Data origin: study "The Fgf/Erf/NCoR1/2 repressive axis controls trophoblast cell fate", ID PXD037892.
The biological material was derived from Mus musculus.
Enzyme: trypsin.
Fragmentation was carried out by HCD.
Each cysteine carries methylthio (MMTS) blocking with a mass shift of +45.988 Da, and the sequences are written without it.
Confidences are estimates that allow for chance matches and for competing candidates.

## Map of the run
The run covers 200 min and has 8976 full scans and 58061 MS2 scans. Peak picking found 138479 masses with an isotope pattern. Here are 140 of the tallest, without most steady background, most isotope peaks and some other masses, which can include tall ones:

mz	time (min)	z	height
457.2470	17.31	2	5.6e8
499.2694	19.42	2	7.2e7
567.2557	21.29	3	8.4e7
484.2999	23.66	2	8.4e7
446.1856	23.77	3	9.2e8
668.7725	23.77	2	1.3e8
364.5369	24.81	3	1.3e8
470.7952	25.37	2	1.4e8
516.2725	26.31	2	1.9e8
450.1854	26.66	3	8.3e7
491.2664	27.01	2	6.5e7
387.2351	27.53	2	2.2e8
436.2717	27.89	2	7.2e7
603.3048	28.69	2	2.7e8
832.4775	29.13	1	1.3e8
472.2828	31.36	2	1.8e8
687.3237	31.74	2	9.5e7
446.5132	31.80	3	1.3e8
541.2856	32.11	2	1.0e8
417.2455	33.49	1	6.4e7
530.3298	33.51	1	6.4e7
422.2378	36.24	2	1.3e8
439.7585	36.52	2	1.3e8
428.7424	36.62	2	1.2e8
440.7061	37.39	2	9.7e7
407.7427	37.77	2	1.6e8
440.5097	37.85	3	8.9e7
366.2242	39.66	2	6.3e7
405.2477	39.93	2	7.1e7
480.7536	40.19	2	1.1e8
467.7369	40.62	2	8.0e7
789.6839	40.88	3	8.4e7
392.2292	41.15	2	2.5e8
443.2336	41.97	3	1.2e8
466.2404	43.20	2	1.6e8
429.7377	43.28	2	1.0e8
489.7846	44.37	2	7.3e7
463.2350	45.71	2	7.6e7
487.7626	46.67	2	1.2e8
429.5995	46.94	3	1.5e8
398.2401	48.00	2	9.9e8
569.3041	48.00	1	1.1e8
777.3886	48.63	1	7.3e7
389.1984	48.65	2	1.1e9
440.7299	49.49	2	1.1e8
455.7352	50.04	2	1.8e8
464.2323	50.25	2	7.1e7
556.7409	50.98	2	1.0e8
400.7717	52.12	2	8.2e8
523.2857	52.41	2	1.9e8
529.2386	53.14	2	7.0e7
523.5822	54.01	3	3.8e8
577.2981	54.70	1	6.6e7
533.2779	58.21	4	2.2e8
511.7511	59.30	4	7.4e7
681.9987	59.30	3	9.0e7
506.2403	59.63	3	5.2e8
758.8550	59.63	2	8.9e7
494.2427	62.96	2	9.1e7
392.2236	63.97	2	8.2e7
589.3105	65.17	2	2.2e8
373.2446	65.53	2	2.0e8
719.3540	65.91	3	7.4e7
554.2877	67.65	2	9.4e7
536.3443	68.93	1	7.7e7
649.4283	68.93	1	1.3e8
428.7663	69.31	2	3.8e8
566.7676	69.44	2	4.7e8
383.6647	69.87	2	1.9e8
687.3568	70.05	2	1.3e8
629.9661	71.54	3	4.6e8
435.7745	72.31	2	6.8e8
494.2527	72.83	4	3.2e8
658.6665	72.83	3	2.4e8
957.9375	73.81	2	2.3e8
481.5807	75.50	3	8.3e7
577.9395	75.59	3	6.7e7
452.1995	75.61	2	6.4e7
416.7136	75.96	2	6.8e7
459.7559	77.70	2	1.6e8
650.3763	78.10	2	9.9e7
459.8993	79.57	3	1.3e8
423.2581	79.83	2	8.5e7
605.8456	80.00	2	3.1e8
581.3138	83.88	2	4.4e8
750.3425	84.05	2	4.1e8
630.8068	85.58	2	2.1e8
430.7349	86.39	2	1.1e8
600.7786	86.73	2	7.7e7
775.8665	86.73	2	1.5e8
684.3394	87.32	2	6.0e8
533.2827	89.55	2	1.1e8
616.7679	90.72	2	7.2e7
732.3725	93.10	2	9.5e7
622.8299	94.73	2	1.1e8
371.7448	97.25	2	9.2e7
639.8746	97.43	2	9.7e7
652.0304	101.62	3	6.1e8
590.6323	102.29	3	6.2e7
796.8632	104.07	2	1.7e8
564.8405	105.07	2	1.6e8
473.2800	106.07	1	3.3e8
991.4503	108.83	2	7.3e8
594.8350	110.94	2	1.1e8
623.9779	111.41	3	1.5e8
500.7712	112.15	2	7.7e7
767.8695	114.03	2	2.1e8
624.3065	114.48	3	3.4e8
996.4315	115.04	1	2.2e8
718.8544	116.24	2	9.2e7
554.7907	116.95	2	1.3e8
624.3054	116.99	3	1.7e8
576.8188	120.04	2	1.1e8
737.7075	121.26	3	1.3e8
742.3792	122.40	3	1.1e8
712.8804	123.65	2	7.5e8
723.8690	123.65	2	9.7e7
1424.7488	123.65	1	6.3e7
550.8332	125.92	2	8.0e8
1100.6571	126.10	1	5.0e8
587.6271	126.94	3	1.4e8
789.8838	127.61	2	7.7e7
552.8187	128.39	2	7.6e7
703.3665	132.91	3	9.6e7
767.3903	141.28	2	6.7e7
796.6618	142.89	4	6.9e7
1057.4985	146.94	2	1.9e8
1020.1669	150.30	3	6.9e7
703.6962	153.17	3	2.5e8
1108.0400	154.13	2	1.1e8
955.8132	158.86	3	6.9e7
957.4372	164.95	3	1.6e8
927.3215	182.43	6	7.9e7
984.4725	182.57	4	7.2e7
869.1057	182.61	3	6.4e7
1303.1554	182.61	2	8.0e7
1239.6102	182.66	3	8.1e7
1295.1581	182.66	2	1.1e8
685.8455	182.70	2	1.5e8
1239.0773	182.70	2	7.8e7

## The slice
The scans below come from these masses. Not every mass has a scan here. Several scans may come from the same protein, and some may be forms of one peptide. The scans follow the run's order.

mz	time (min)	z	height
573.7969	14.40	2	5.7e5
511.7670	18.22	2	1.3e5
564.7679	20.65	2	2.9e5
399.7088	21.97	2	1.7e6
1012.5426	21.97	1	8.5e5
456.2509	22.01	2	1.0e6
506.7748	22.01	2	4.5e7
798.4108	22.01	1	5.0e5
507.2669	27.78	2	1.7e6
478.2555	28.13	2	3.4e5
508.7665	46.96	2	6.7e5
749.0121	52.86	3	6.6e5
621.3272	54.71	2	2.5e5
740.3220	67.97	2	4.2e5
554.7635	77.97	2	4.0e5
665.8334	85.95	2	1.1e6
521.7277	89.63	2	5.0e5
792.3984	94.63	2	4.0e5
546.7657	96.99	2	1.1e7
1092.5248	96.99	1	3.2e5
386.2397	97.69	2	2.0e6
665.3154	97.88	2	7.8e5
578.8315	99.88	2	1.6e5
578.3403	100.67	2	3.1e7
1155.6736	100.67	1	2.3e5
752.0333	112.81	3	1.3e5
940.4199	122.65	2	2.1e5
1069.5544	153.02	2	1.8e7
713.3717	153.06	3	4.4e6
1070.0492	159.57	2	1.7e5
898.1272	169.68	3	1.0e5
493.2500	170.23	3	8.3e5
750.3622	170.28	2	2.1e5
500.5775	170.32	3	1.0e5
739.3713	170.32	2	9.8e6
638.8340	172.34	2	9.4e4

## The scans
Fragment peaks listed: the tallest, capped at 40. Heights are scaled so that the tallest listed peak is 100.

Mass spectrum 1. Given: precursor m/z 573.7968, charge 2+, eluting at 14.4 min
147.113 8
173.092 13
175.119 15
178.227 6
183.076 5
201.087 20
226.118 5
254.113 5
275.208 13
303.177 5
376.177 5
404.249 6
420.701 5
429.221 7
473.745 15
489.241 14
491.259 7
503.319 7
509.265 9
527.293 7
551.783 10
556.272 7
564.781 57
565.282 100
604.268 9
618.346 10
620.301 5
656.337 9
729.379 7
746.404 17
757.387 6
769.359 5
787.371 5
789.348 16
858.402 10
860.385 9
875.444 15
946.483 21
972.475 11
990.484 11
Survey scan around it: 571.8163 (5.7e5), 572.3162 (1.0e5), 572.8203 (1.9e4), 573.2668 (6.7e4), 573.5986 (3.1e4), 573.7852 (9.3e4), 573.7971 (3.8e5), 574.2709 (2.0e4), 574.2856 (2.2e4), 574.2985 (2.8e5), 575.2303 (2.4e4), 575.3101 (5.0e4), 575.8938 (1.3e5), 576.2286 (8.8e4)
Candidates, best first:
* RLQEETSQR (confidence 0.99)
Protein: Pleckstrin homology-like domain family B member 2 (Phldb2, Q8K1N2)
Peak labels:
175.12,y1
303.18,y2
491.26,y4
620.30,y5
990.48,y8
527.29,b4
656.34,b5
757.39,b6
972.48,b8
565.28,p-NH3 2+

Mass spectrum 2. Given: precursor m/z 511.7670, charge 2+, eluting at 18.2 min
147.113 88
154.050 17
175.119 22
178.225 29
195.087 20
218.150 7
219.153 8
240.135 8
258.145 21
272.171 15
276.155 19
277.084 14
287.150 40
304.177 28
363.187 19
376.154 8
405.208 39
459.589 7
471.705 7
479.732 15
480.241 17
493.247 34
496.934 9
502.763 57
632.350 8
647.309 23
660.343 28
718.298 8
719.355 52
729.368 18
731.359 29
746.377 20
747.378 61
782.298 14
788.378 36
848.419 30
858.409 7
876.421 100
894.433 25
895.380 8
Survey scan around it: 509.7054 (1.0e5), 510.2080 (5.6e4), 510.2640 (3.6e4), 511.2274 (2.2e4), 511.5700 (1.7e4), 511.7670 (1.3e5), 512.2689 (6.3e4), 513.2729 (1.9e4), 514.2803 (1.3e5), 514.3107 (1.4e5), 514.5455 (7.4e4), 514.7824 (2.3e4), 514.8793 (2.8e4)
Candidates, best first:
* FRPSTASEK (confidence 0.98)
Protein: Protein SPT2 homolog (Spty2d1, Q68FG3)
Peak labels:
147.11,y1
276.16,y2
363.19,y3
719.36,y7
304.18,b2
660.34,b6
747.38,b7
876.42,b8
258.15,y2-H2O
287.15,b2-NH3
729.37,b7-H2O
858.41,b8-H2O
632.35,a6
502.76,p-H2O 2+

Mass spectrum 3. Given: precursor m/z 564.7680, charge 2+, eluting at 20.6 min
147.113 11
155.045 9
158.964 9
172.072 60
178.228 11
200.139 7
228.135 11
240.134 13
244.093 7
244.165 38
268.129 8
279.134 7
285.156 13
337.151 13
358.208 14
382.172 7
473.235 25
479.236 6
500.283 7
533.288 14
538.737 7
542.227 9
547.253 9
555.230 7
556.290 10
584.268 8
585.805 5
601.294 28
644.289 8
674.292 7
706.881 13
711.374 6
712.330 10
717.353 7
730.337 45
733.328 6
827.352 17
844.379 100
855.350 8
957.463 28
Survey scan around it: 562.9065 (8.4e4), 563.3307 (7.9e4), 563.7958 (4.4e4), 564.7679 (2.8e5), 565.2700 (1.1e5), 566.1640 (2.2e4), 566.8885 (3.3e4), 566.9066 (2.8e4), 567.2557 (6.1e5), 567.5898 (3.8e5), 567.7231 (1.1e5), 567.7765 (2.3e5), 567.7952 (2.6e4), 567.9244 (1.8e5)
Candidates, best first:
* GNLNEQDNPK (confidence 0.99)
Protein: Ankyrin repeat domain 12 (Ankrd12, G5E893)
Peak labels:
147.11,y1
244.17,y2
358.21,y3
473.24,y4
601.29,y5
730.34,y6
844.38,y7
957.46,y8
479.24,y8 2+
172.07,b2
285.16,b3
584.27,y5-NH3
712.33,y6-H2O
827.35,y7-NH3
155.05,b2-NH3
268.13,b3-NH3
382.17,b4-NH3
200.14,NL-CO internal
228.14,NL internal
244.09,NE internal

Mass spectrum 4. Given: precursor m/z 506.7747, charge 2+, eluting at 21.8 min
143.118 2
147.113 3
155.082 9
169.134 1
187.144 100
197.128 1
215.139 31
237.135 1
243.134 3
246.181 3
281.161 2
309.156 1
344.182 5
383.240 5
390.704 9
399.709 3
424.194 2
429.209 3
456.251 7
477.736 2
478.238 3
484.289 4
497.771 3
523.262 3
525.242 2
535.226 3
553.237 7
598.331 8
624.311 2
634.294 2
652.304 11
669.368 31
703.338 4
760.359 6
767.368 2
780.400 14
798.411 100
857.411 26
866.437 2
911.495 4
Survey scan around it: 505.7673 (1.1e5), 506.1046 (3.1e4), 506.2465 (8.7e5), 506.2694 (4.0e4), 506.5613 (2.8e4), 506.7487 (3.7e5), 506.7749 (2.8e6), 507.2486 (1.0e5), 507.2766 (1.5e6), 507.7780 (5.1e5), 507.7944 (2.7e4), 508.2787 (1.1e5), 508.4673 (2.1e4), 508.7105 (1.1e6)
Candidates, best first:
* TLEANTHVK (confidence 0.99)
Protein: Tropomodulin-3 (Tmod3, Q9JHJ0)
Peak labels:
147.11,y1
246.18,y2
383.24,y3
484.29,y4
598.33,y5
669.37,y6
798.41,y7
399.71,y7 2+
911.50,y8
456.25,y8 2+
215.14,b2
344.18,b3
767.37,b7
866.44,b8
780.40,y7-H2O
390.70,y7-H2O 2+
197.13,b2-H2O
187.14,a2
497.77,p-H2O 2+
237.14,HV internal
243.13,LE internal
424.19,ANTH internal

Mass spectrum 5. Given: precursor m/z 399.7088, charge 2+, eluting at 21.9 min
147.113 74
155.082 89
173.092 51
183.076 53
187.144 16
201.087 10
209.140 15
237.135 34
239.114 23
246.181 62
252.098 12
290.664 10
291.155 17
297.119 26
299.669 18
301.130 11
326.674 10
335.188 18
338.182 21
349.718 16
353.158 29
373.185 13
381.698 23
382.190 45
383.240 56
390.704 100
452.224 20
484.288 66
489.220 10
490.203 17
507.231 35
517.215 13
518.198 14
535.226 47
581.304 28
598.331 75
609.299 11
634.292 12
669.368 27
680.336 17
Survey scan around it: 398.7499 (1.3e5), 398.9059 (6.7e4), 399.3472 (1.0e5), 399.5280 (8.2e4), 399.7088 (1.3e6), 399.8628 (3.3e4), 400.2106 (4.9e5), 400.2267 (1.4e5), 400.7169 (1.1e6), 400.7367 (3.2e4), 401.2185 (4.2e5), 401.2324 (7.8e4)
Against scan 4, the neutral mass is about 214.13 Da lighter. The peaks in common include scan 4's y1, y2, y3, y4, y5 and y6.
Candidates, best first:
* EANTHVK (confidence 0.99)
Protein: Tropomodulin-3 (Tmod3, Q9JHJ0)
Peak labels:
147.11,y1
246.18,y2
383.24,y3
484.29,y4
598.33,y5
299.67,y5 2+
669.37,y6
335.19,y6 2+
201.09,b2
581.30,y5-NH3
290.66,y5-H2O 2+
291.16,y5-NH3 2+
326.67,y6-NH3 2+
183.08,b2-H2O
297.12,b3-H2O
535.23,b5-H2O
634.29,b6-H2O
173.09,a2
390.70,p-H2O 2+
209.14,HV-CO internal
237.14,HV internal
239.11,TH internal
338.18,THV internal
353.16,NTH internal
452.22,NTHV internal

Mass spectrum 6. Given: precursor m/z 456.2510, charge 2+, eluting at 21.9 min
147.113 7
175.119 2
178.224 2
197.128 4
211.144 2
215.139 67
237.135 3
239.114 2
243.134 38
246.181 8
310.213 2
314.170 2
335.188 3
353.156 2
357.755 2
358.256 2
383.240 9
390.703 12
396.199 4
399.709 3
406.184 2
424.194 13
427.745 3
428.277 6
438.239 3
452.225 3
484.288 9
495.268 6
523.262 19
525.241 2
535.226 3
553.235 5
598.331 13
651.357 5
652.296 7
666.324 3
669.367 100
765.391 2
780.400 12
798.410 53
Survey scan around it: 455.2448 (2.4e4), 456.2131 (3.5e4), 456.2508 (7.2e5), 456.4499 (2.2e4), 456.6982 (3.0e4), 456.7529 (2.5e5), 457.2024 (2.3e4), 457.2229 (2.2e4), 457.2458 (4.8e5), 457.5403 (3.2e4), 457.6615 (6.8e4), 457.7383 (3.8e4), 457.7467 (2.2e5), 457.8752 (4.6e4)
Compared with scan 4, this peptide measures about 101.05 Da lighter. The two peak together, so the shorter may have broken off the longer in the ion source. The peaks in common include that scan's y1, y2, y3, y4, y5, y6, y7 and y7 2+. Shifted by that mass: that scan's b3 to 243.13 (b2 here), b7 to 666.32 (b6 here), b8 to 765.39 (b7 here).
Candidates, best first:
* LEANTHVK (confidence 0.99)
Protein: Tropomodulin-3 (Tmod3, Q9JHJ0)
Peak labels:
147.11,y1
246.18,y2
383.24,y3
484.29,y4
598.33,y5
669.37,y6
335.19,y6 2+
798.41,y7
399.71,y7 2+
243.13,b2
314.17,b3
666.32,b6
765.39,b7
651.36,y6-H2O
780.40,y7-H2O
390.70,y7-H2O 2+
215.14,a2
237.14,HV internal
239.11,TH internal
353.16,NTH internal
424.19,ANTH internal
452.23,NTHV internal

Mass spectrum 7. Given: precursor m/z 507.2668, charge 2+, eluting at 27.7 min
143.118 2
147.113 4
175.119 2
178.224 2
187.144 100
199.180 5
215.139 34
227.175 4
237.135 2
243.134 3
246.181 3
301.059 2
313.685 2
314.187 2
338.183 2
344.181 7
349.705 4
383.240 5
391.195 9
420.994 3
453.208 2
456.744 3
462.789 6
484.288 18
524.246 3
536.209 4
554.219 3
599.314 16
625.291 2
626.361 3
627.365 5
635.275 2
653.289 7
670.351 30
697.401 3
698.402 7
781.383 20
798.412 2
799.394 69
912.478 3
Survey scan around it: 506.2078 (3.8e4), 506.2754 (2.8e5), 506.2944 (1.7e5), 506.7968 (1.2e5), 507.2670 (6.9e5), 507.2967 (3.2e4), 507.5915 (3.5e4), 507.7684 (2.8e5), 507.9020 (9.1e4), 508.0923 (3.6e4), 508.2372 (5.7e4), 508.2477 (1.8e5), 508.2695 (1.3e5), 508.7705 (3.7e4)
Relative to scan 4, this peptide measures about 0.98 Da heavier. Recurring here: that scan's b2, b3, y1, y2, y3 and y4. Moved by the same mass, divided by the ion's charge: scan 4's y5 to 599.31, y6 to 670.35, y7 to 799.39, y8 to 912.48, y8 2+ to 456.74.
Candidates, best first:
* TLEAN[+0.9840]THVK (confidence 0.99)
Protein: Tropomodulin-3 (Tmod3, Q9JHJ0)
Peak labels:
147.11,y1
246.18,y2
383.24,y3
484.29,y4
599.31,y5
670.35,y6
799.39,y7
912.48,y8
456.74,y8 2+
215.14,b2
344.18,b3
781.38,y7-H2O
391.20,y7-H2O 2+
187.14,a2
237.14,HV internal
243.13,LE internal
338.18,THV internal
453.21,N[+0.9840]THV internal

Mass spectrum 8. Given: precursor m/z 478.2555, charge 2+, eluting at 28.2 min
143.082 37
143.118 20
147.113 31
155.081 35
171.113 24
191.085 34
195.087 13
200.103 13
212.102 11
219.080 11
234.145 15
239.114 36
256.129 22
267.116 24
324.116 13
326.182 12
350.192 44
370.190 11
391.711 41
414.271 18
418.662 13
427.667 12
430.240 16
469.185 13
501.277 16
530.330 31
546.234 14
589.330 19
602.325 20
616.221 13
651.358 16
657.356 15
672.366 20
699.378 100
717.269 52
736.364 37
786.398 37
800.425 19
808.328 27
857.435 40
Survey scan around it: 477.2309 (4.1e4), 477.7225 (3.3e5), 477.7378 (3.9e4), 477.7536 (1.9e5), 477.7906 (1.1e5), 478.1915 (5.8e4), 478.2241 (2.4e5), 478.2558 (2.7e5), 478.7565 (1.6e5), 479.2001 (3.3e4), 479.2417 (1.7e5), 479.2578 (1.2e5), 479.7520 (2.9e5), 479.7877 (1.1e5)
Candidates, best first: unknown

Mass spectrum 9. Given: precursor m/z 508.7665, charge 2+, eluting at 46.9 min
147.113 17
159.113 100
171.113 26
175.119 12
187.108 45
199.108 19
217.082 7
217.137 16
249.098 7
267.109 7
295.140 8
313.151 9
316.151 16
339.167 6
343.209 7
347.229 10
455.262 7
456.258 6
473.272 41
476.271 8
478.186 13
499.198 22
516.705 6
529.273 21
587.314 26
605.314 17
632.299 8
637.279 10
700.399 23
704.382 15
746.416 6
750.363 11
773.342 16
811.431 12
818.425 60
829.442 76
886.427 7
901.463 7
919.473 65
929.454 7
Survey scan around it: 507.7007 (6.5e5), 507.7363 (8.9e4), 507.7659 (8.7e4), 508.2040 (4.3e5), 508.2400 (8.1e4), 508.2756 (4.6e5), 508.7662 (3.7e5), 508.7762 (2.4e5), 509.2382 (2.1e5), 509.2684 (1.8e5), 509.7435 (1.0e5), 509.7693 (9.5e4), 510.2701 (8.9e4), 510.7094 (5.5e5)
Candidates, best first:
* PTNVEESLK (confidence 0.99)
Protein: Tropomodulin-3 (Tmod3, Q9JHJ0)
Peak labels:
147.11,y1
347.23,y3
476.27,y4
605.31,y5
704.38,y6
818.43,y7
919.47,y8
199.11,b2
313.15,b3
901.46,y8-H2O
295.14,b3-H2O
171.11,a2

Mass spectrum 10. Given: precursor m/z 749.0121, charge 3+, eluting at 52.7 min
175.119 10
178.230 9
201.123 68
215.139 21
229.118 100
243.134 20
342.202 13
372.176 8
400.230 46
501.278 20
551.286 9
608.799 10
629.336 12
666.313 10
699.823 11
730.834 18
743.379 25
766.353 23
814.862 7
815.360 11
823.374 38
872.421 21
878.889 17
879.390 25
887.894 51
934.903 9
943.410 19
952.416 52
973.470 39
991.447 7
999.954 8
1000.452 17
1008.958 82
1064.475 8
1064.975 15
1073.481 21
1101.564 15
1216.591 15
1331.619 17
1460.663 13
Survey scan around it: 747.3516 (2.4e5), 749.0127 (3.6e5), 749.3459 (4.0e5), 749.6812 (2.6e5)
Candidates, best first:
* VELEENAEDDKTENQTPQR (confidence 0.99)
Protein: Ankyrin repeat domain 12 (Ankrd12, G5E893)
Peak labels:
175.12,y1
400.23,y3
501.28,y4
629.34,y5
743.38,y6
872.42,y7
973.47,y8
1101.56,y9
551.29,y9 2+
1216.59,y10
608.80,y10 2+
1331.62,y11
666.31,y11 2+
1460.66,y12
730.83,y12 2+
766.35,y13 2+
823.37,y14 2+
887.89,y15 2+
952.42,y16 2+
1008.96,y17 2+
1073.48,y18 2+
229.12,b2
342.20,b3
814.86,y14-NH3 2+
878.89,y15-H2O 2+
879.39,y15-NH3 2+
943.41,y16-H2O 2+
999.95,y17-H2O 2+
1000.45,y17-NH3 2+
1064.48,y18-H2O 2+
1064.98,y18-NH3 2+
201.12,a2
215.14,EL-CO internal
243.13,EL internal
372.18,ELE internal
815.36,y14-NH3 2+ isotope

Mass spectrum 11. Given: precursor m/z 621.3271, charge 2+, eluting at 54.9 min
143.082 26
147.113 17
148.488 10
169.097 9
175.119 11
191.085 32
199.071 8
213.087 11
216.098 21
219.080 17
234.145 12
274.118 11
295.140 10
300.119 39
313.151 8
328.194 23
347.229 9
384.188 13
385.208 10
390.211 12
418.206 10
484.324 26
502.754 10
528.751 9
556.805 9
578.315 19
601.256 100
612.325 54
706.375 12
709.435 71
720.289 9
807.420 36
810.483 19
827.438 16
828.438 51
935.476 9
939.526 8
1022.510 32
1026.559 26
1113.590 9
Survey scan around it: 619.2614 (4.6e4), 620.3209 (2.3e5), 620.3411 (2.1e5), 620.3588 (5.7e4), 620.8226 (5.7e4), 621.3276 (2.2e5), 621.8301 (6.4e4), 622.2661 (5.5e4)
Candidates, best first:
* QSSETPQPVLR (confidence 0.99)
Protein: Pleckstrin homology-like domain family B member 2 (Phldb2, Q8K1N2)
Peak labels:
175.12,y1
484.32,y4
709.44,y6
810.48,y7
939.53,y8
1026.56,y9
1113.59,y10
216.10,b2
199.07,b2-NH3
612.33,p-H2O 2+

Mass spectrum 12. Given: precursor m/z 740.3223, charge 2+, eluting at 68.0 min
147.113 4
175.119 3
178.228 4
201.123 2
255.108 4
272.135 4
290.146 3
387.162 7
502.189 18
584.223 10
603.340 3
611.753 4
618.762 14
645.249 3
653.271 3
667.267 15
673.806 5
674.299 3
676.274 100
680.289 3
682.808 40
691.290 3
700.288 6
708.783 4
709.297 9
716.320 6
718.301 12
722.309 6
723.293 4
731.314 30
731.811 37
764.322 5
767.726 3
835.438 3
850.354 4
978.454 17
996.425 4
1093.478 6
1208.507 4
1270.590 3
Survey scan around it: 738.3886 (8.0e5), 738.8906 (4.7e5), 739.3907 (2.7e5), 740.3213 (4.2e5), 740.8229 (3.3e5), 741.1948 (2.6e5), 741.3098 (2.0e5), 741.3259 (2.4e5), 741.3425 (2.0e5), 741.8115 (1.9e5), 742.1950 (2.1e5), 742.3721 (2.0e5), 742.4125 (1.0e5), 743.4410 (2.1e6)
Candidates, best first:
* DRDDYVPYTGEK with a sodium ion in place of a proton (+21.982 Da) (unlocalised) (confidence 0.90)
Protein: Tropomodulin-3 (Tmod3, Q9JHJ0)
Peak labels:
147.11,y1
716.32,y6
978.45,y8
1093.48,y9
1208.51,y10
682.81,y11 2+
272.14,b2
387.16,b3
502.19,b4
764.32,b6
667.27,b11 2+
673.81,y11-H2O 2+
674.30,y11-NH3 2+
255.11,b2-NH3
731.31,p-H2O 2+
731.81,p-NH3 2+

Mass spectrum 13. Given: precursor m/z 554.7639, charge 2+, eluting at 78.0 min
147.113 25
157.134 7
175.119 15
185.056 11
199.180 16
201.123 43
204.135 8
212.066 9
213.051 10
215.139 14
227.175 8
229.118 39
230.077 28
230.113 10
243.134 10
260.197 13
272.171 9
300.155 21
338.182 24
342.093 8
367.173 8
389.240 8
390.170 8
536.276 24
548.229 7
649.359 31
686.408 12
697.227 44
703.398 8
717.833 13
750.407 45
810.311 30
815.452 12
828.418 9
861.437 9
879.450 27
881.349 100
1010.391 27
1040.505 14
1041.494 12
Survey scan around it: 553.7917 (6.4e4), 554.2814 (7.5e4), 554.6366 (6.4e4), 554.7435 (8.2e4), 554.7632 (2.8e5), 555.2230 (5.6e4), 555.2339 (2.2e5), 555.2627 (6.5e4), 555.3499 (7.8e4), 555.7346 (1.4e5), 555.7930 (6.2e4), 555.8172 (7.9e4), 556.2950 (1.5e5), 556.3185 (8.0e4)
Candidates, best first:
* DNETLM[+15.9949]ELK (confidence 0.99)
Protein: Tropomodulin-3 (Tmod3, Q9JHJ0)
Peak labels:
147.11,y1
260.20,y2
389.24,y3
536.28,y4
649.36,y5
750.41,y6
879.45,y7
230.08,b2
686.41,y6-CH4SO
815.45,y7-CH4SO
861.44,y7-H2O
212.07,b2-H2O
213.05,b2-NH3
342.09,b3-NH3
390.17,LM[+15.9949]E internal
Apparently also in the isolation window: VEALCDEER, 2+, precursor 555.23. Ions: y1 175.12, b2 229.12, b3 300.16, y4 548.23, y5 697.23, y6 810.31, y7 881.35, y8 1010.39

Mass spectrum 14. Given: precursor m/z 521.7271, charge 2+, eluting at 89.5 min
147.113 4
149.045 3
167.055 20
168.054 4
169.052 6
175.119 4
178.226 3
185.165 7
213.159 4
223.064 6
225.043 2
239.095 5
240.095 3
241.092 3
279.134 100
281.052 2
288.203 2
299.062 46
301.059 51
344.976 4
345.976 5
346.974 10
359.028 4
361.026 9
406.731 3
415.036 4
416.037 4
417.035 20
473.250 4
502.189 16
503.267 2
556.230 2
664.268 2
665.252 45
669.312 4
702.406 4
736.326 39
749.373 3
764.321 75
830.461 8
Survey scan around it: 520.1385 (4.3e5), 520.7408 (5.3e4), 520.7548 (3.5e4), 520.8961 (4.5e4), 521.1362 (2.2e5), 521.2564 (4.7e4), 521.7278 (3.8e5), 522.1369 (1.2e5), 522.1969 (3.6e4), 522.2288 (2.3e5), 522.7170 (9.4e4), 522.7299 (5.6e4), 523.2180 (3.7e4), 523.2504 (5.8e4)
Candidates, best first:
* DRDDYVPY (confidence 0.45)
Protein: Tropomodulin-3 (Tmod3, Q9JHJ0), if the peptide is right
Peak labels:
279.13,y2
502.19,b4
665.25,b5
764.32,b6
736.33,a6

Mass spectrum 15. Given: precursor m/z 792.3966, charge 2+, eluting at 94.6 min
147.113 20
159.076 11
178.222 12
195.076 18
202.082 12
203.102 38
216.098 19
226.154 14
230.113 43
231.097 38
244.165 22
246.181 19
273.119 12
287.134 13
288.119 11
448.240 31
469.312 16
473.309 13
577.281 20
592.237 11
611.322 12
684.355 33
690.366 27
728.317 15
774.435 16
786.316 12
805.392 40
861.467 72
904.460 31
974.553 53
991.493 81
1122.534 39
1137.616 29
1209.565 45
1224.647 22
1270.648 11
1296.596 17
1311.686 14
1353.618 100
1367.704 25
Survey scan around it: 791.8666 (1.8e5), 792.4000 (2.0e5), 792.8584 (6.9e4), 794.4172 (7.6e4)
Candidates, best first:
* SANSSYISSDVNVIK (confidence 0.98)
Protein: Ankyrin repeat domain 12 (Ankrd12, G5E893)
Peak labels:
147.11,y1
473.31,y4
774.44,y7
861.47,y8
974.55,y9
1137.62,y10
1224.65,y11
1311.69,y12
159.08,b2
273.12,b3
592.24,b6-H2O
Apparently also in the isolation window: TQGSSMSVDLESDVK, 2+, precursor 791.87. Ions: b2 230.11, y2 246.18, b3 287.13, y4 448.24, y5 577.28, y6 690.37, y7 805.39, y8 904.46, y9 991.49, y10 1122.53, y11 1209.57, y12 1296.60, y13 1353.62

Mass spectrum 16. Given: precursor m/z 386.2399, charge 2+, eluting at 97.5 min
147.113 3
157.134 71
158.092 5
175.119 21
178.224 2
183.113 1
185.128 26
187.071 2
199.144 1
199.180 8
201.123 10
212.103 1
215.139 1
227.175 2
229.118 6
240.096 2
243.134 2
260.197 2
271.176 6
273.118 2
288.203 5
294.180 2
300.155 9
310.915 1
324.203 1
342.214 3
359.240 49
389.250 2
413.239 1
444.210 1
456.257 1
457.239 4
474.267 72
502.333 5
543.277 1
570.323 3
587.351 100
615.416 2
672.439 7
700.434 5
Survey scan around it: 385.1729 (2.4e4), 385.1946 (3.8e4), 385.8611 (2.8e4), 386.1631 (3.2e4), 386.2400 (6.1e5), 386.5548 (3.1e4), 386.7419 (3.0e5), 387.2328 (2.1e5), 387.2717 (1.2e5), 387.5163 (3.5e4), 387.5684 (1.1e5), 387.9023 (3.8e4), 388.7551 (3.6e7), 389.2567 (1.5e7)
Candidates, best first:
* ALIDALR (confidence 0.99)
Protein: Tropomodulin-3 (Tmod3, Q9JHJ0)
Peak labels:
175.12,y1
288.20,y2
359.24,y3
474.27,y4
587.35,y5
294.18,y5 2+
700.43,y6
185.13,b2
413.24,b4
158.09,y1-NH3
271.18,y2-NH3
342.21,y3-NH3
456.26,y4-H2O
457.24,y4-NH3
570.32,y5-NH3
157.13,a2
187.07,DA internal
199.18,LI-CO internal
201.12,ID-CO internal
227.18,LI internal
229.12,ID internal
300.16,IDA internal

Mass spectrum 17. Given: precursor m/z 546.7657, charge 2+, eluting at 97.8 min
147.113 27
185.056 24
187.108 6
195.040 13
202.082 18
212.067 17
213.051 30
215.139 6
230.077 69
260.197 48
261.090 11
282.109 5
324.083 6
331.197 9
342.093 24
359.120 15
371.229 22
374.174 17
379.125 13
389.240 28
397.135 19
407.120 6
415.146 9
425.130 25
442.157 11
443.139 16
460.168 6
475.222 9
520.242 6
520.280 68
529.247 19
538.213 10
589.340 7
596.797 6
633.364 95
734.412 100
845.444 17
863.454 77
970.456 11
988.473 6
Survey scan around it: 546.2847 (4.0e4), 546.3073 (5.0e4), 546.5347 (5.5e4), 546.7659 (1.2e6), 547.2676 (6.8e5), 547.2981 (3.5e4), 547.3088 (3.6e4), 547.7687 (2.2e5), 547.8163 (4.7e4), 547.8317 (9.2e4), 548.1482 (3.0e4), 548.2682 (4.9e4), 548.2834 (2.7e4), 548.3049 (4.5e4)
Compared with scan 13, the neutral mass is about 16.00 Da lighter. The peaks in common include scan 13's b2, y1, y2 and y3. Shifted by that mass: scan 13's y4 to 520.28, y5 to 633.36, y6 to 734.41, y7 to 863.45.
Candidates, best first:
* DNETLMELK (confidence 0.99)
Protein: Tropomodulin-3 (Tmod3, Q9JHJ0)
Peak labels:
147.11,y1
260.20,y2
389.24,y3
520.28,y4
633.36,y5
734.41,y6
863.45,y7
230.08,b2
359.12,b3
460.17,b4
371.23,y3-H2O
845.44,y7-H2O
212.07,b2-H2O
213.05,b2-NH3
342.09,b3-NH3
442.16,b4-H2O
443.14,b4-NH3
202.08,a2
215.14,TL internal
261.09,ME internal
374.17,LME internal
475.22,ETLM internal

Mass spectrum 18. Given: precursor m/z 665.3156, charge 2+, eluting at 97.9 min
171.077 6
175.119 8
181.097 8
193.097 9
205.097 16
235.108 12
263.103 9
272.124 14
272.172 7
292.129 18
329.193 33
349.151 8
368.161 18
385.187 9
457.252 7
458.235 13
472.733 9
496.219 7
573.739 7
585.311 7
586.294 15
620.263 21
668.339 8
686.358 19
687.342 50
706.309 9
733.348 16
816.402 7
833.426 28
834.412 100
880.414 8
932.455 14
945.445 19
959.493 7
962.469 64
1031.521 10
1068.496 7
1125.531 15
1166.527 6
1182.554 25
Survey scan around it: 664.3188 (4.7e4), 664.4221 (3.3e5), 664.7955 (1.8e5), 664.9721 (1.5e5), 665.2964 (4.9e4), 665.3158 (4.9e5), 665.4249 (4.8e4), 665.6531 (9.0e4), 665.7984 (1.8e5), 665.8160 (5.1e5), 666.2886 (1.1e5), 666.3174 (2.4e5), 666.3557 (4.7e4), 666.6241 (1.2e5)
Candidates, best first:
* FGYQFTQQ[+0.9840]GPR (confidence 0.50)
* FGYQFTQ[+0.9840]QGPR (confidence 0.45)
The fragments leave the site open.
Protein: Tropomodulin-3 (Tmod3, Q9JHJ0)
Peak labels (first sequence):
175.12,y1
272.17,y2
329.19,y3
458.24,y4
586.29,y5
687.34,y6
834.41,y7
962.47,y8
1125.53,y9
1182.55,y10
205.10,b2
368.16,b3
496.22,b4
816.40,y7-H2O
945.45,y8-NH3
472.73,y8-H2O 2+
292.13,YQ internal
349.15,GYQ internal

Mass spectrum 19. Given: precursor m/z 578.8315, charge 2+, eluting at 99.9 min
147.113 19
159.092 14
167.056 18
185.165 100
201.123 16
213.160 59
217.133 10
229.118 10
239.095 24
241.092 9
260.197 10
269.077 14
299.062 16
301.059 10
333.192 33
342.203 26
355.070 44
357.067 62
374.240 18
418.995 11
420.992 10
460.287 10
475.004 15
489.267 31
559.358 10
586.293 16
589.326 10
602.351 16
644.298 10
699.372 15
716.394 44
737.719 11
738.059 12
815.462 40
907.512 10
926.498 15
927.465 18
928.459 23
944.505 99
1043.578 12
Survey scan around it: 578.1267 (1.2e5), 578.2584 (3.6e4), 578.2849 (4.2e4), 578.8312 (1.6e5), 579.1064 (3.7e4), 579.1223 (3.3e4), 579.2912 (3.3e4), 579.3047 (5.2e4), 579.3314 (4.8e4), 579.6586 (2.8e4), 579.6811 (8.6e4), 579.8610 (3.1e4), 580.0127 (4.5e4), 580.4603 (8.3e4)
Candidates, best first:
* LVEVNLN[+0.9840]NIK (confidence 0.95)
Protein: Tropomodulin-3 (Tmod3, Q9JHJ0)
Peak labels:
147.11,y1
260.20,y2
374.24,y3
489.27,y4
602.35,y5
716.39,y6
815.46,y7
944.51,y8
1043.58,y9
213.16,b2
342.20,b3
699.37,y6-NH3
926.50,y8-H2O
185.17,a2
201.12,VE-CO internal
229.12,VE internal

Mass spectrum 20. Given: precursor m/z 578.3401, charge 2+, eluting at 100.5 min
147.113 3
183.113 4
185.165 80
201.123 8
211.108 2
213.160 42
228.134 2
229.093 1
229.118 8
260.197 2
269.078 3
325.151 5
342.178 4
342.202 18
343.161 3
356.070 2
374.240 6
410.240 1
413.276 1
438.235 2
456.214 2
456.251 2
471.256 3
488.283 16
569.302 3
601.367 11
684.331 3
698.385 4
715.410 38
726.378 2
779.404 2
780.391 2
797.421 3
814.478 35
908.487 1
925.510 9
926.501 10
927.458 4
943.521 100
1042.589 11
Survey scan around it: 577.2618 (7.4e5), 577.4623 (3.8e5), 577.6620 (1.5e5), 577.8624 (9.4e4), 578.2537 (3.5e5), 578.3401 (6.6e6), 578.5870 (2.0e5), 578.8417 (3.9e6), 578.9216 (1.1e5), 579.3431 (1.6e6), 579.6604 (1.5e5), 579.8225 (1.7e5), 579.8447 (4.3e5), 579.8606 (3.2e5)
Compared with scan 19, this peptide measures about 0.98 Da lighter. Recurring here: scan 19's b2, b3, y1, y2 and y3. Moved by the same mass: that scan's y4 to 488.28, y5 to 601.37, y6 to 715.41, y7 to 814.48, y8 to 943.52.
Candidates, best first:
* LVEVNLNNIK (confidence 0.99)
Protein: Tropomodulin-3 (Tmod3, Q9JHJ0)
Peak labels:
147.11,y1
260.20,y2
374.24,y3
488.28,y4
601.37,y5
715.41,y6
814.48,y7
943.52,y8
1042.59,y9
213.16,b2
342.20,b3
471.26,y4-NH3
698.39,y6-NH3
925.51,y8-H2O
926.50,y8-NH3
185.17,a2
201.12,VE-CO internal
211.11,VE-H2O internal
228.13,NL internal
229.09,NN internal
229.12,VE internal
325.15,EVN-H2O internal
342.18,NLN internal
343.16,EVN internal

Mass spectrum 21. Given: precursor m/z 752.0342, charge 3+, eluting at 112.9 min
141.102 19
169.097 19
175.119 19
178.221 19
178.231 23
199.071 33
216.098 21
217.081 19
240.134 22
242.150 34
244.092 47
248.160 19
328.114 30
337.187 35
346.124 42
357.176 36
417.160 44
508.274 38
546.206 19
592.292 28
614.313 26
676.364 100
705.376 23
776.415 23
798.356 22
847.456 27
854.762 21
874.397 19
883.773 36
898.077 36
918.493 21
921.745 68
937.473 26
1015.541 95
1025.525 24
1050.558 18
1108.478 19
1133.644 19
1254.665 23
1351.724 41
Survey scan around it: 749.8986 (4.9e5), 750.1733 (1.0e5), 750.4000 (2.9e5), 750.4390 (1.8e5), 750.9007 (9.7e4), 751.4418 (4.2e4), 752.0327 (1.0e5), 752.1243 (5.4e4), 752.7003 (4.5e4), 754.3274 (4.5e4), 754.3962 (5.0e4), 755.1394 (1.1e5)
Candidates, best first: unassigned

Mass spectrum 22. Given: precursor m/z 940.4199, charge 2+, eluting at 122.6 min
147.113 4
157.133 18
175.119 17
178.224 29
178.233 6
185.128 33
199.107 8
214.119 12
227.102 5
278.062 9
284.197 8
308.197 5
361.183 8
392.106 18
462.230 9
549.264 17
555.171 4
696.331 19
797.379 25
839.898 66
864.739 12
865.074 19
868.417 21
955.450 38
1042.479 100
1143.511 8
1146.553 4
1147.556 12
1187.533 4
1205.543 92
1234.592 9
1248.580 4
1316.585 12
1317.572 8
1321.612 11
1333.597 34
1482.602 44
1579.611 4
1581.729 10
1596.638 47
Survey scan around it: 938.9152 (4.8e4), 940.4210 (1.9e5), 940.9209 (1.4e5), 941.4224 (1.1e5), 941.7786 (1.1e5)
Candidates, best first:
* ALVNCQYSSATFSTGER (confidence 0.99)
Protein: Exosome complex component RRP41 (Exosc4, Q921I9)
Peak labels:
175.12,y1
361.18,y3
462.23,y4
549.26,y5
696.33,y6
797.38,y7
868.42,y8
955.45,y9
1042.48,y10
1205.54,y11
1333.60,y12
1482.60,y13
1596.64,y14
185.13,b2
284.20,b3
1187.53,y11-H2O
1316.59,y12-NH3
1579.61,y14-NH3
157.13,a2
214.12,VN internal
278.06,CQ internal
392.11,NCQ internal
555.17,NCQY internal

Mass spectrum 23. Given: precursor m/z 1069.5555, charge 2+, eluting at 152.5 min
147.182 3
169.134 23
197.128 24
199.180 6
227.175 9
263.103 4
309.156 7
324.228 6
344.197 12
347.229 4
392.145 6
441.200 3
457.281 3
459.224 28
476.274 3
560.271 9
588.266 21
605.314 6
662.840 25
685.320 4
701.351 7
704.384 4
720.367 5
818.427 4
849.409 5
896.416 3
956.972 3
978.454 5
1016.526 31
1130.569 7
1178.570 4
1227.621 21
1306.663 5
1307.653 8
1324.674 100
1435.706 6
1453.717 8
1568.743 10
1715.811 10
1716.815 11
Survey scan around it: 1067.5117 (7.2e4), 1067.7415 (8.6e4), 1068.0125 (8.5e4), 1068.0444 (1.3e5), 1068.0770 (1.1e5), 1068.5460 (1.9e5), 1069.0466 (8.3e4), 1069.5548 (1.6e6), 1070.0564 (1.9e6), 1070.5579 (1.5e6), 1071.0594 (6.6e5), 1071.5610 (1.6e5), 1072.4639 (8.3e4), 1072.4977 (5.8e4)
Compared with scan 9, the neutral mass is about 1121.58 Da heavier. Recurring here: scan 9's y3, y4, y5, y6 and y7.
Candidates, best first:
* ILPVFDEPPNPTNVEESLK (confidence 0.99)
Protein: Tropomodulin-3 (Tmod3, Q9JHJ0)
Peak labels:
347.23,y3
476.27,y4
605.31,y5
704.38,y6
818.43,y7
1016.53,y9
1130.57,y10
1227.62,y11
1324.67,y12
662.84,y12 2+
1453.72,y13
1568.74,y14
1715.81,y15
227.18,b2
324.23,b3
1306.66,y12-H2O
1307.65,y12-NH3
1435.71,y13-H2O
849.41,y15-H2O 2+
199.18,a2
169.13,PV-CO internal
197.13,PV internal
263.10,FD internal
309.16,PPN internal
344.20,PVF internal
392.15,FDE internal
457.28,LPVF internal
459.22,PVFD internal
588.27,PVFDE internal
685.32,PVFDEP internal
1716.82,y15 isotope

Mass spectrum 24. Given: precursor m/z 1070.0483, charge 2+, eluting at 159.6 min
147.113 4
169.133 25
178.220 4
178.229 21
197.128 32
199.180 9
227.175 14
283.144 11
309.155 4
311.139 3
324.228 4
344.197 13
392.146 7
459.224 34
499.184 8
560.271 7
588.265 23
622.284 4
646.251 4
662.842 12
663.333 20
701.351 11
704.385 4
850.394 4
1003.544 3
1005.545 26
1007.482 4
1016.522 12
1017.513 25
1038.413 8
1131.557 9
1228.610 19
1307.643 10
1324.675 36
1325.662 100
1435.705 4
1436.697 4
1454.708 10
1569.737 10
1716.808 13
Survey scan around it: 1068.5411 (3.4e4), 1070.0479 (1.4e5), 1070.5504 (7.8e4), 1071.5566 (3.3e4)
Against scan 23, the neutral mass is about 0.99 Da heavier. Shared peaks include that scan's b2, b3 and y6. Shifted by that mass, divided by the ion's charge: scan 23's y9 to 1017.51, y10 to 1131.56, y11 to 1228.61, y12 to 1325.66, y12 2+ to 663.33.
Candidates, best first:
* ILPVFDEPPNPTN[+0.9840]VEESLK (confidence 0.80)
* ILPVFDEPPN[+0.9840]PTNVEESLK (confidence 0.15)
The fragments leave the site open.
Protein: Tropomodulin-3 (Tmod3, Q9JHJ0)
Peak labels (first sequence):
147.11,y1
704.39,y6
1017.51,y9
1131.56,y10
1228.61,y11
1325.66,y12
663.33,y12 2+
1454.71,y13
1569.74,y14
1716.81,y15
227.18,b2
324.23,b3
1435.71,b13
1307.64,y12-H2O
1436.70,y13-H2O
850.39,y15-NH3 2+
199.18,a2
169.13,PV-CO internal
197.13,PV internal
309.16,PPN internal
344.20,PVF internal
392.15,FDE internal
459.22,PVFD internal
588.27,PVFDE internal
622.28,PPNPTN[+0.9840] internal

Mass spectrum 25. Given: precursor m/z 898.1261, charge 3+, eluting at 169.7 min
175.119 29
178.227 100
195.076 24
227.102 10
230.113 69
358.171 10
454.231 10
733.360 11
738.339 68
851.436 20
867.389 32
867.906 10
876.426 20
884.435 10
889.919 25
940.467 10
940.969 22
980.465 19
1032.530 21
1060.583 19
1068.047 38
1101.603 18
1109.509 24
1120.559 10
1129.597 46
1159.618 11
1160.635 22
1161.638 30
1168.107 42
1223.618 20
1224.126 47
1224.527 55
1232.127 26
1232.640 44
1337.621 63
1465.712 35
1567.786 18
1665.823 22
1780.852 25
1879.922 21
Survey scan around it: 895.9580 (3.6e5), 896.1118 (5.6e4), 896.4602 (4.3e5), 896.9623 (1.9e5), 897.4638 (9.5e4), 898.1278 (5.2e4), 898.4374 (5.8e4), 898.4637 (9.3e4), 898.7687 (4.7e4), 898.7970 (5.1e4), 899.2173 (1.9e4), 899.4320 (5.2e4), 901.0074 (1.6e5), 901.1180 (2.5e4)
Candidates, best first:
* TQQSLAAIVDSLKLDEIEPYSSER (confidence 0.99)
Protein: Ankyrin repeat domain 12 (Ankrd12, G5E893)
Peak labels:
175.12,y1
738.34,y6
867.39,y7
980.47,y8
1109.51,y9
1224.53,y10
1337.62,y11
1465.71,y12
733.36,y12 2+
1665.82,y14
1780.85,y15
1879.92,y16
940.47,y16 2+
1032.53,y18 2+
1068.05,y19 2+
1168.11,y21 2+
1232.13,y22 2+
230.11,b2
358.17,b3
1223.62,y22-NH3 2+
227.10,EP internal
940.97,y16 2+ isotope
1224.13,y22-NH3 2+ isotope

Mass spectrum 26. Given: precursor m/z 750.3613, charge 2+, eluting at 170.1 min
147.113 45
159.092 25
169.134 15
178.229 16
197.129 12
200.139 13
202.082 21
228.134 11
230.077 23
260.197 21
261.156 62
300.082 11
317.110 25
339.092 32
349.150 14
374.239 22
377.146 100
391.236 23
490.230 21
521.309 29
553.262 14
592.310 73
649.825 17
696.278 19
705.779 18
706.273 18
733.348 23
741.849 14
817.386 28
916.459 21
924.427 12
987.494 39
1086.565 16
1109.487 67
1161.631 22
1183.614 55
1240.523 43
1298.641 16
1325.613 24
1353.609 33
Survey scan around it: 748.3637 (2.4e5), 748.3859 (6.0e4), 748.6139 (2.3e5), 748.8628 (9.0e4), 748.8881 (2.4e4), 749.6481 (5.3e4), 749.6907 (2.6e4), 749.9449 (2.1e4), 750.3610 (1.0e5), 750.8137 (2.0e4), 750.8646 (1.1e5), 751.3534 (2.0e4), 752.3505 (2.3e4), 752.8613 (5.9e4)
Candidates, best first:
* SNDPVAVAFADMLK + a sodium ion in place of a proton (+21.982 Da) (site open) (confidence 0.90)
Protein: Tropomodulin-3 (Tmod3, Q9JHJ0)
Peak labels:
147.11,y1
260.20,y2
391.24,y3
817.39,y7
916.46,y8
987.49,y9
1086.57,y10
1183.61,y11
592.31,y11 2+
1298.64,y12
649.83,y12 2+
202.08,b2
317.11,b3
1109.49,b11
1240.52,b12
1353.61,b13
300.08,b3-NH3
1325.61,a13
741.85,p-NH3 2+
169.13,PV-CO internal
197.13,PV internal
230.08,ND internal

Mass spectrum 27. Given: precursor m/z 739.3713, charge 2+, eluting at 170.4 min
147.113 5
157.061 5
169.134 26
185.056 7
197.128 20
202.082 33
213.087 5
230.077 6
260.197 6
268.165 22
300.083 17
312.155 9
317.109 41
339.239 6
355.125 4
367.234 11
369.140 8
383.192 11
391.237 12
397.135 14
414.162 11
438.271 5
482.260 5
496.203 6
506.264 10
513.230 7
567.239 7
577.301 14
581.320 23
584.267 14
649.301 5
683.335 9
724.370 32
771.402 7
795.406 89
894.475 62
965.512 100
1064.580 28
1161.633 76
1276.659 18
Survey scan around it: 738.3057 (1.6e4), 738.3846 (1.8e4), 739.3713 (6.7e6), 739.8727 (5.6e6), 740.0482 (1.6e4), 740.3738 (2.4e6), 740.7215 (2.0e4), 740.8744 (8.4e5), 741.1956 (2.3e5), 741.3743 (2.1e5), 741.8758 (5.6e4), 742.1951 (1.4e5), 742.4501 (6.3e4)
Against scan 26, the neutral mass is about 21.98 Da lighter. Recurring here: scan 26's b2, b3, y1, y2 and y3. Shifted by that mass: scan 26's y7 to 795.41, y8 to 894.48, y9 to 965.51, y10 to 1064.58, y11 to 1161.63.
Candidates, best first:
* SNDPVAVAFADMLK (confidence 0.99)
Protein: Tropomodulin-3 (Tmod3, Q9JHJ0)
Peak labels:
147.11,y1
260.20,y2
391.24,y3
506.26,y4
577.30,y5
724.37,y6
795.41,y7
894.48,y8
965.51,y9
1064.58,y10
1161.63,y11
581.32,y11 2+
1276.66,y12
202.08,b2
317.11,b3
414.16,b4
513.23,b5
584.27,b6
683.34,b7
185.06,b2-NH3
300.08,b3-NH3
397.14,b4-NH3
496.20,b5-NH3
567.24,b6-NH3
169.13,PV-CO internal
197.13,PV internal
213.09,DP internal
230.08,ND internal
268.17,PVA internal
312.16,DPV internal
367.23,PVAV internal
383.19,DPVA internal
438.27,PVAVA internal

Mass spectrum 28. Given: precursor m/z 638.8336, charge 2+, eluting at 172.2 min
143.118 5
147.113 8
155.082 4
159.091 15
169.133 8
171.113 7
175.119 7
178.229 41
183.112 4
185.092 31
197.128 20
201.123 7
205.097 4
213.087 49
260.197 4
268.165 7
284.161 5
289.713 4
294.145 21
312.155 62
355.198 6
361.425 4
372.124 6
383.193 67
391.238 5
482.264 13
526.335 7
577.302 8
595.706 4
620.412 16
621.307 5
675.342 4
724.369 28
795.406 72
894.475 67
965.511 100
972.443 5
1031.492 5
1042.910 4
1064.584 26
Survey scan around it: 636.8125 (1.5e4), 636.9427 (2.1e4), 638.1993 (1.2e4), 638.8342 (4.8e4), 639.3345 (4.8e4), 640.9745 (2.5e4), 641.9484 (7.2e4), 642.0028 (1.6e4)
Relative to scan 27, the neutral mass is about 201.08 Da lighter. Shared peaks include scan 27's y2, y3, y5, y6, y7, y8, y9 and y10. Shifted by that mass: that scan's b4 to 213.09 (b2 here), b5 to 312.16 (b3 here), b6 to 383.19 (b4 here), b7 to 482.26 (b5 here).
Candidates, best first:
* DPVAVAFADMLK (confidence 0.99)
Protein: Tropomodulin-3 (Tmod3, Q9JHJ0)
Peak labels:
147.11,y1
260.20,y2
391.24,y3
577.30,y5
724.37,y6
795.41,y7
894.48,y8
965.51,y9
1064.58,y10
213.09,b2
312.16,b3
383.19,b4
482.26,b5
294.15,b3-H2O
185.09,a2
284.16,a3
355.20,a4
143.12,VA-CO internal
169.13,PV-CO internal
171.11,VA internal
197.13,PV internal
268.17,PVA internal

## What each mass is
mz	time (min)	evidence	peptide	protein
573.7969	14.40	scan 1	RLQEETSQR	Phldb2
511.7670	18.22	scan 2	FRPSTASEK	Spty2d1
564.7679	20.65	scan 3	GNLNEQDNPK	Ankrd12
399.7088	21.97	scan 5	EANTHVK	Tmod3
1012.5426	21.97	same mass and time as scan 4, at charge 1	TLEANTHVK	Tmod3
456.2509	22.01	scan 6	LEANTHVK	Tmod3
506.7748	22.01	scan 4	TLEANTHVK	Tmod3
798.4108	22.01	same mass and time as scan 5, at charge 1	EANTHVK	Tmod3
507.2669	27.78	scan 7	TLEAN[+0.9840]THVK	Tmod3
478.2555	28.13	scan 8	not assigned	-
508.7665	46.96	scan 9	PTNVEESLK	Tmod3
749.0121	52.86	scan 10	VELEENAEDDKTENQTPQR	Ankrd12
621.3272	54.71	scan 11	QSSETPQPVLR	Phldb2
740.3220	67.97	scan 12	DRDDYVPYTGEK + a sodium ion in place of a proton (+21.982 Da) (site open)	Tmod3
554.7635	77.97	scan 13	DNETLM[+15.9949]ELK	Tmod3
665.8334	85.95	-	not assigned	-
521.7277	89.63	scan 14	DRDDYVPY (only a guess)	Tmod3, if the peptide is right
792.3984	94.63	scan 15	SANSSYISSDVNVIK	Ankrd12
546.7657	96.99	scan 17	DNETLMELK	Tmod3
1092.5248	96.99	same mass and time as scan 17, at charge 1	DNETLMELK	Tmod3
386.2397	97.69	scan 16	ALIDALR	Tmod3
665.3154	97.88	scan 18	FGYQFTQQ[+0.9840]GPR (site uncertain)	Tmod3
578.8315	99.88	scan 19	LVEVNLN[+0.9840]NIK	Tmod3
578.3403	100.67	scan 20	LVEVNLNNIK	Tmod3
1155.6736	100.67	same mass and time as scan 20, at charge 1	LVEVNLNNIK	Tmod3
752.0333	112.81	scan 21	not assigned	-
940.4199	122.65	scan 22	ALVNCQYSSATFSTGER	Exosc4
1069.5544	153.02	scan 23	ILPVFDEPPNPTNVEESLK	Tmod3
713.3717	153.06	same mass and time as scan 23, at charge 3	ILPVFDEPPNPTNVEESLK	Tmod3
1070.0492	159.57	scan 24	ILPVFDEPPNPTN[+0.9840]VEESLK (site uncertain)	Tmod3
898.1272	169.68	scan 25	TQQSLAAIVDSLKLDEIEPYSSER	Ankrd12
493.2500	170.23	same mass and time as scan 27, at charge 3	SNDPVAVAFADMLK	Tmod3
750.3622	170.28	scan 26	SNDPVAVAFADMLK + a sodium ion in place of a proton (+21.982 Da) (site open)	Tmod3
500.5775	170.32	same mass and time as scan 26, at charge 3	SNDPVAVAFADMLK + a sodium ion in place of a proton (+21.982 Da) (site open)	Tmod3
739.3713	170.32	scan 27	SNDPVAVAFADMLK	Tmod3
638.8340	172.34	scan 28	DPVAVAFADMLK	Tmod3

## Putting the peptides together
- Scans 1 and 11: 2 peptides of Pleckstrin homology-like domain family B member 2 (Phldb2, Q8K1N2). These scans cover residues 396-406 and 1076-1084 of its 1249 residues.
- Scans 3, 10, 15 and 25: 4 peptides of Ankyrin repeat domain 12 (Ankrd12, G5E893). These scans cover residues 1355-1369, 1641-1650, 1696-1714 and 1788-1811 of its 2041 residues.
- Scans 4, 5, 6, 7, 9, 12, 13, 16, 17, 18, 19, 20, 23, 24, 26, 27 and 28: 12 peptides of Tropomodulin-3 (Tmod3, Q9JHJ0). These scans cover residues 82-93, 173-191, 200-209, 222-230, 239-252, 274-289 and 318-328 of its 352 residues. Scan 14 may belong here too.